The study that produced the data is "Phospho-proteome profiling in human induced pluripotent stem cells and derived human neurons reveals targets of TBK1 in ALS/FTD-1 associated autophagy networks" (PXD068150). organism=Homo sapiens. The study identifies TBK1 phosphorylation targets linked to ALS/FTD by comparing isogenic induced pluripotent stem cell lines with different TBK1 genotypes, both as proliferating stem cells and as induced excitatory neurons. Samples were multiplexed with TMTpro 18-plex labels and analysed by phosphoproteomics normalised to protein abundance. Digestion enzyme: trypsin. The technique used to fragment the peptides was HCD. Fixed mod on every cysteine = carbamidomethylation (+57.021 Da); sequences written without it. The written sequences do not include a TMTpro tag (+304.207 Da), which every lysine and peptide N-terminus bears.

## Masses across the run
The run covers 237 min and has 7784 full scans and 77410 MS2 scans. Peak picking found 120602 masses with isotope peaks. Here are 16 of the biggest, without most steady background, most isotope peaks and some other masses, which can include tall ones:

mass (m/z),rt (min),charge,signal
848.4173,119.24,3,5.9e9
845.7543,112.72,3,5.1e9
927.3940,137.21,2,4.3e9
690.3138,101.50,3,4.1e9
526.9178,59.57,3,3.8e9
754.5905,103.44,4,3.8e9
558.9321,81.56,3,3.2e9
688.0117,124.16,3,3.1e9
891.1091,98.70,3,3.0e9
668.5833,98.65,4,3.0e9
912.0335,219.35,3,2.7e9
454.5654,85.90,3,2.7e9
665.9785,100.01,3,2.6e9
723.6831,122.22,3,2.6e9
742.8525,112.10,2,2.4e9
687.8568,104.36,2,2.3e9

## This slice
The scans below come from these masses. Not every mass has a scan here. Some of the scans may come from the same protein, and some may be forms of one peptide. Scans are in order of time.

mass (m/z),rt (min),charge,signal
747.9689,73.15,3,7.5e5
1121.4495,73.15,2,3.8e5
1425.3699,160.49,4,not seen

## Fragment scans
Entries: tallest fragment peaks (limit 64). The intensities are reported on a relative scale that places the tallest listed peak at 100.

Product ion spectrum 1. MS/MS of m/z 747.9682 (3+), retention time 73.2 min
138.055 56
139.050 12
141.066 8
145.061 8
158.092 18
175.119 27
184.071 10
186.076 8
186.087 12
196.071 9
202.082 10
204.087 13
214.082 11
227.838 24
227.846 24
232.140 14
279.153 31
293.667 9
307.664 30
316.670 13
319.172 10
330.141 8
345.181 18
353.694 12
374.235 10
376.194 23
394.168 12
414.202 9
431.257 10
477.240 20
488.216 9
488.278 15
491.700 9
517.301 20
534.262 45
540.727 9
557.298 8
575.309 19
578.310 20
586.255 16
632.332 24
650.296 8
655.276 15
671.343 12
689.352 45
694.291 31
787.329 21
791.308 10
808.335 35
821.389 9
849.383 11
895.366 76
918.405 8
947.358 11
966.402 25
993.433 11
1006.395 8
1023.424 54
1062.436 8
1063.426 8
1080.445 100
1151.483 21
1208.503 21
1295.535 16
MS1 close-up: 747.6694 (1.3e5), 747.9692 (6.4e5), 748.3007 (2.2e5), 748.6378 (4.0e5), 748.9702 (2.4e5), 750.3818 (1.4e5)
Peak annotations: 1080.445 -> y12; 895.366 -> y9; 1023.424 -> y11; 689.352 -> b6-H3PO4; 534.262 -> y6; 808.335 -> y8; 694.291 -> y7; 175.119 -> y1; 966.402 -> y10; 632.332 -> b5-H3PO4; 376.194 -> y4; 1208.503 -> y14; 1151.483 -> y13; 787.329 -> b6; 477.240 -> y5; 575.309 -> b4-H3PO4; 158.092 -> y1-NH3; 586.255 -> b3; 1295.535 -> y15; 488.278 -> b3-H3PO4; 655.276 -> b4-H2O; 232.140 -> y2; 186.087 -> internal GAG; 947.358 -> b7; 849.383 -> b7-H3PO4; 993.433 -> b9-H3PO4; 791.308 -> y8-NH3; 184.071 -> internal SN-H2O; 202.082 -> internal SN; 319.172 -> y3; 431.257 -> b2-H3PO4; 540.727 -> y12 2+; 1063.426 -> y12-NH3; 1006.395 -> y11-NH3; 1062.436 -> y12-H2O; 330.141 -> internal GASN; 145.061 -> internal GS
What it could be:
#1 S[Phospho]GGSGGCSGAGGASNCGTGSGR: 99%

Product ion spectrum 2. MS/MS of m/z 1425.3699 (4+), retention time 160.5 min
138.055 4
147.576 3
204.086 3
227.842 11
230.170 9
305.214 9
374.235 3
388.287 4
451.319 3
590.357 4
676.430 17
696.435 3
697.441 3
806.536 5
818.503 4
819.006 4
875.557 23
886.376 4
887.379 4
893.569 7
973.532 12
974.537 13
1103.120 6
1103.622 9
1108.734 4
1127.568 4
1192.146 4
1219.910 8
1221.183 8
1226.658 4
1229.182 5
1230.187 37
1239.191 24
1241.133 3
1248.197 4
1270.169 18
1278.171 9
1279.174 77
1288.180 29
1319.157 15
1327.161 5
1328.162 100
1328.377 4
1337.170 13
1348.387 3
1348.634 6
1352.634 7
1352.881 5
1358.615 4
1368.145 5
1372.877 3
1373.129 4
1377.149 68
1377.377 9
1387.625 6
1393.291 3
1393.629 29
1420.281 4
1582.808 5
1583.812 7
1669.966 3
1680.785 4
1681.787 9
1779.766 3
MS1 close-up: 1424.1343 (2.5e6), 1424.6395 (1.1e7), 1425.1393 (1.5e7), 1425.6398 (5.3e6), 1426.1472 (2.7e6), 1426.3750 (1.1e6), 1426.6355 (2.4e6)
Peak annotations: no assignments
What it could be: unidentified

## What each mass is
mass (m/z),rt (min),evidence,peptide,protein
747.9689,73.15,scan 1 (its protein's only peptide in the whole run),S[Phospho]GGSGGCSGAGGASNCGTGSGR,SPCS2 (rests on one peptide)
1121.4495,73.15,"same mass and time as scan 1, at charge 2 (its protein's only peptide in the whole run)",S[Phospho]GGSGGCSGAGGASNCGTGSGR,SPCS2 (rests on one peptide)
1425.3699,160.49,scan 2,unassigned,-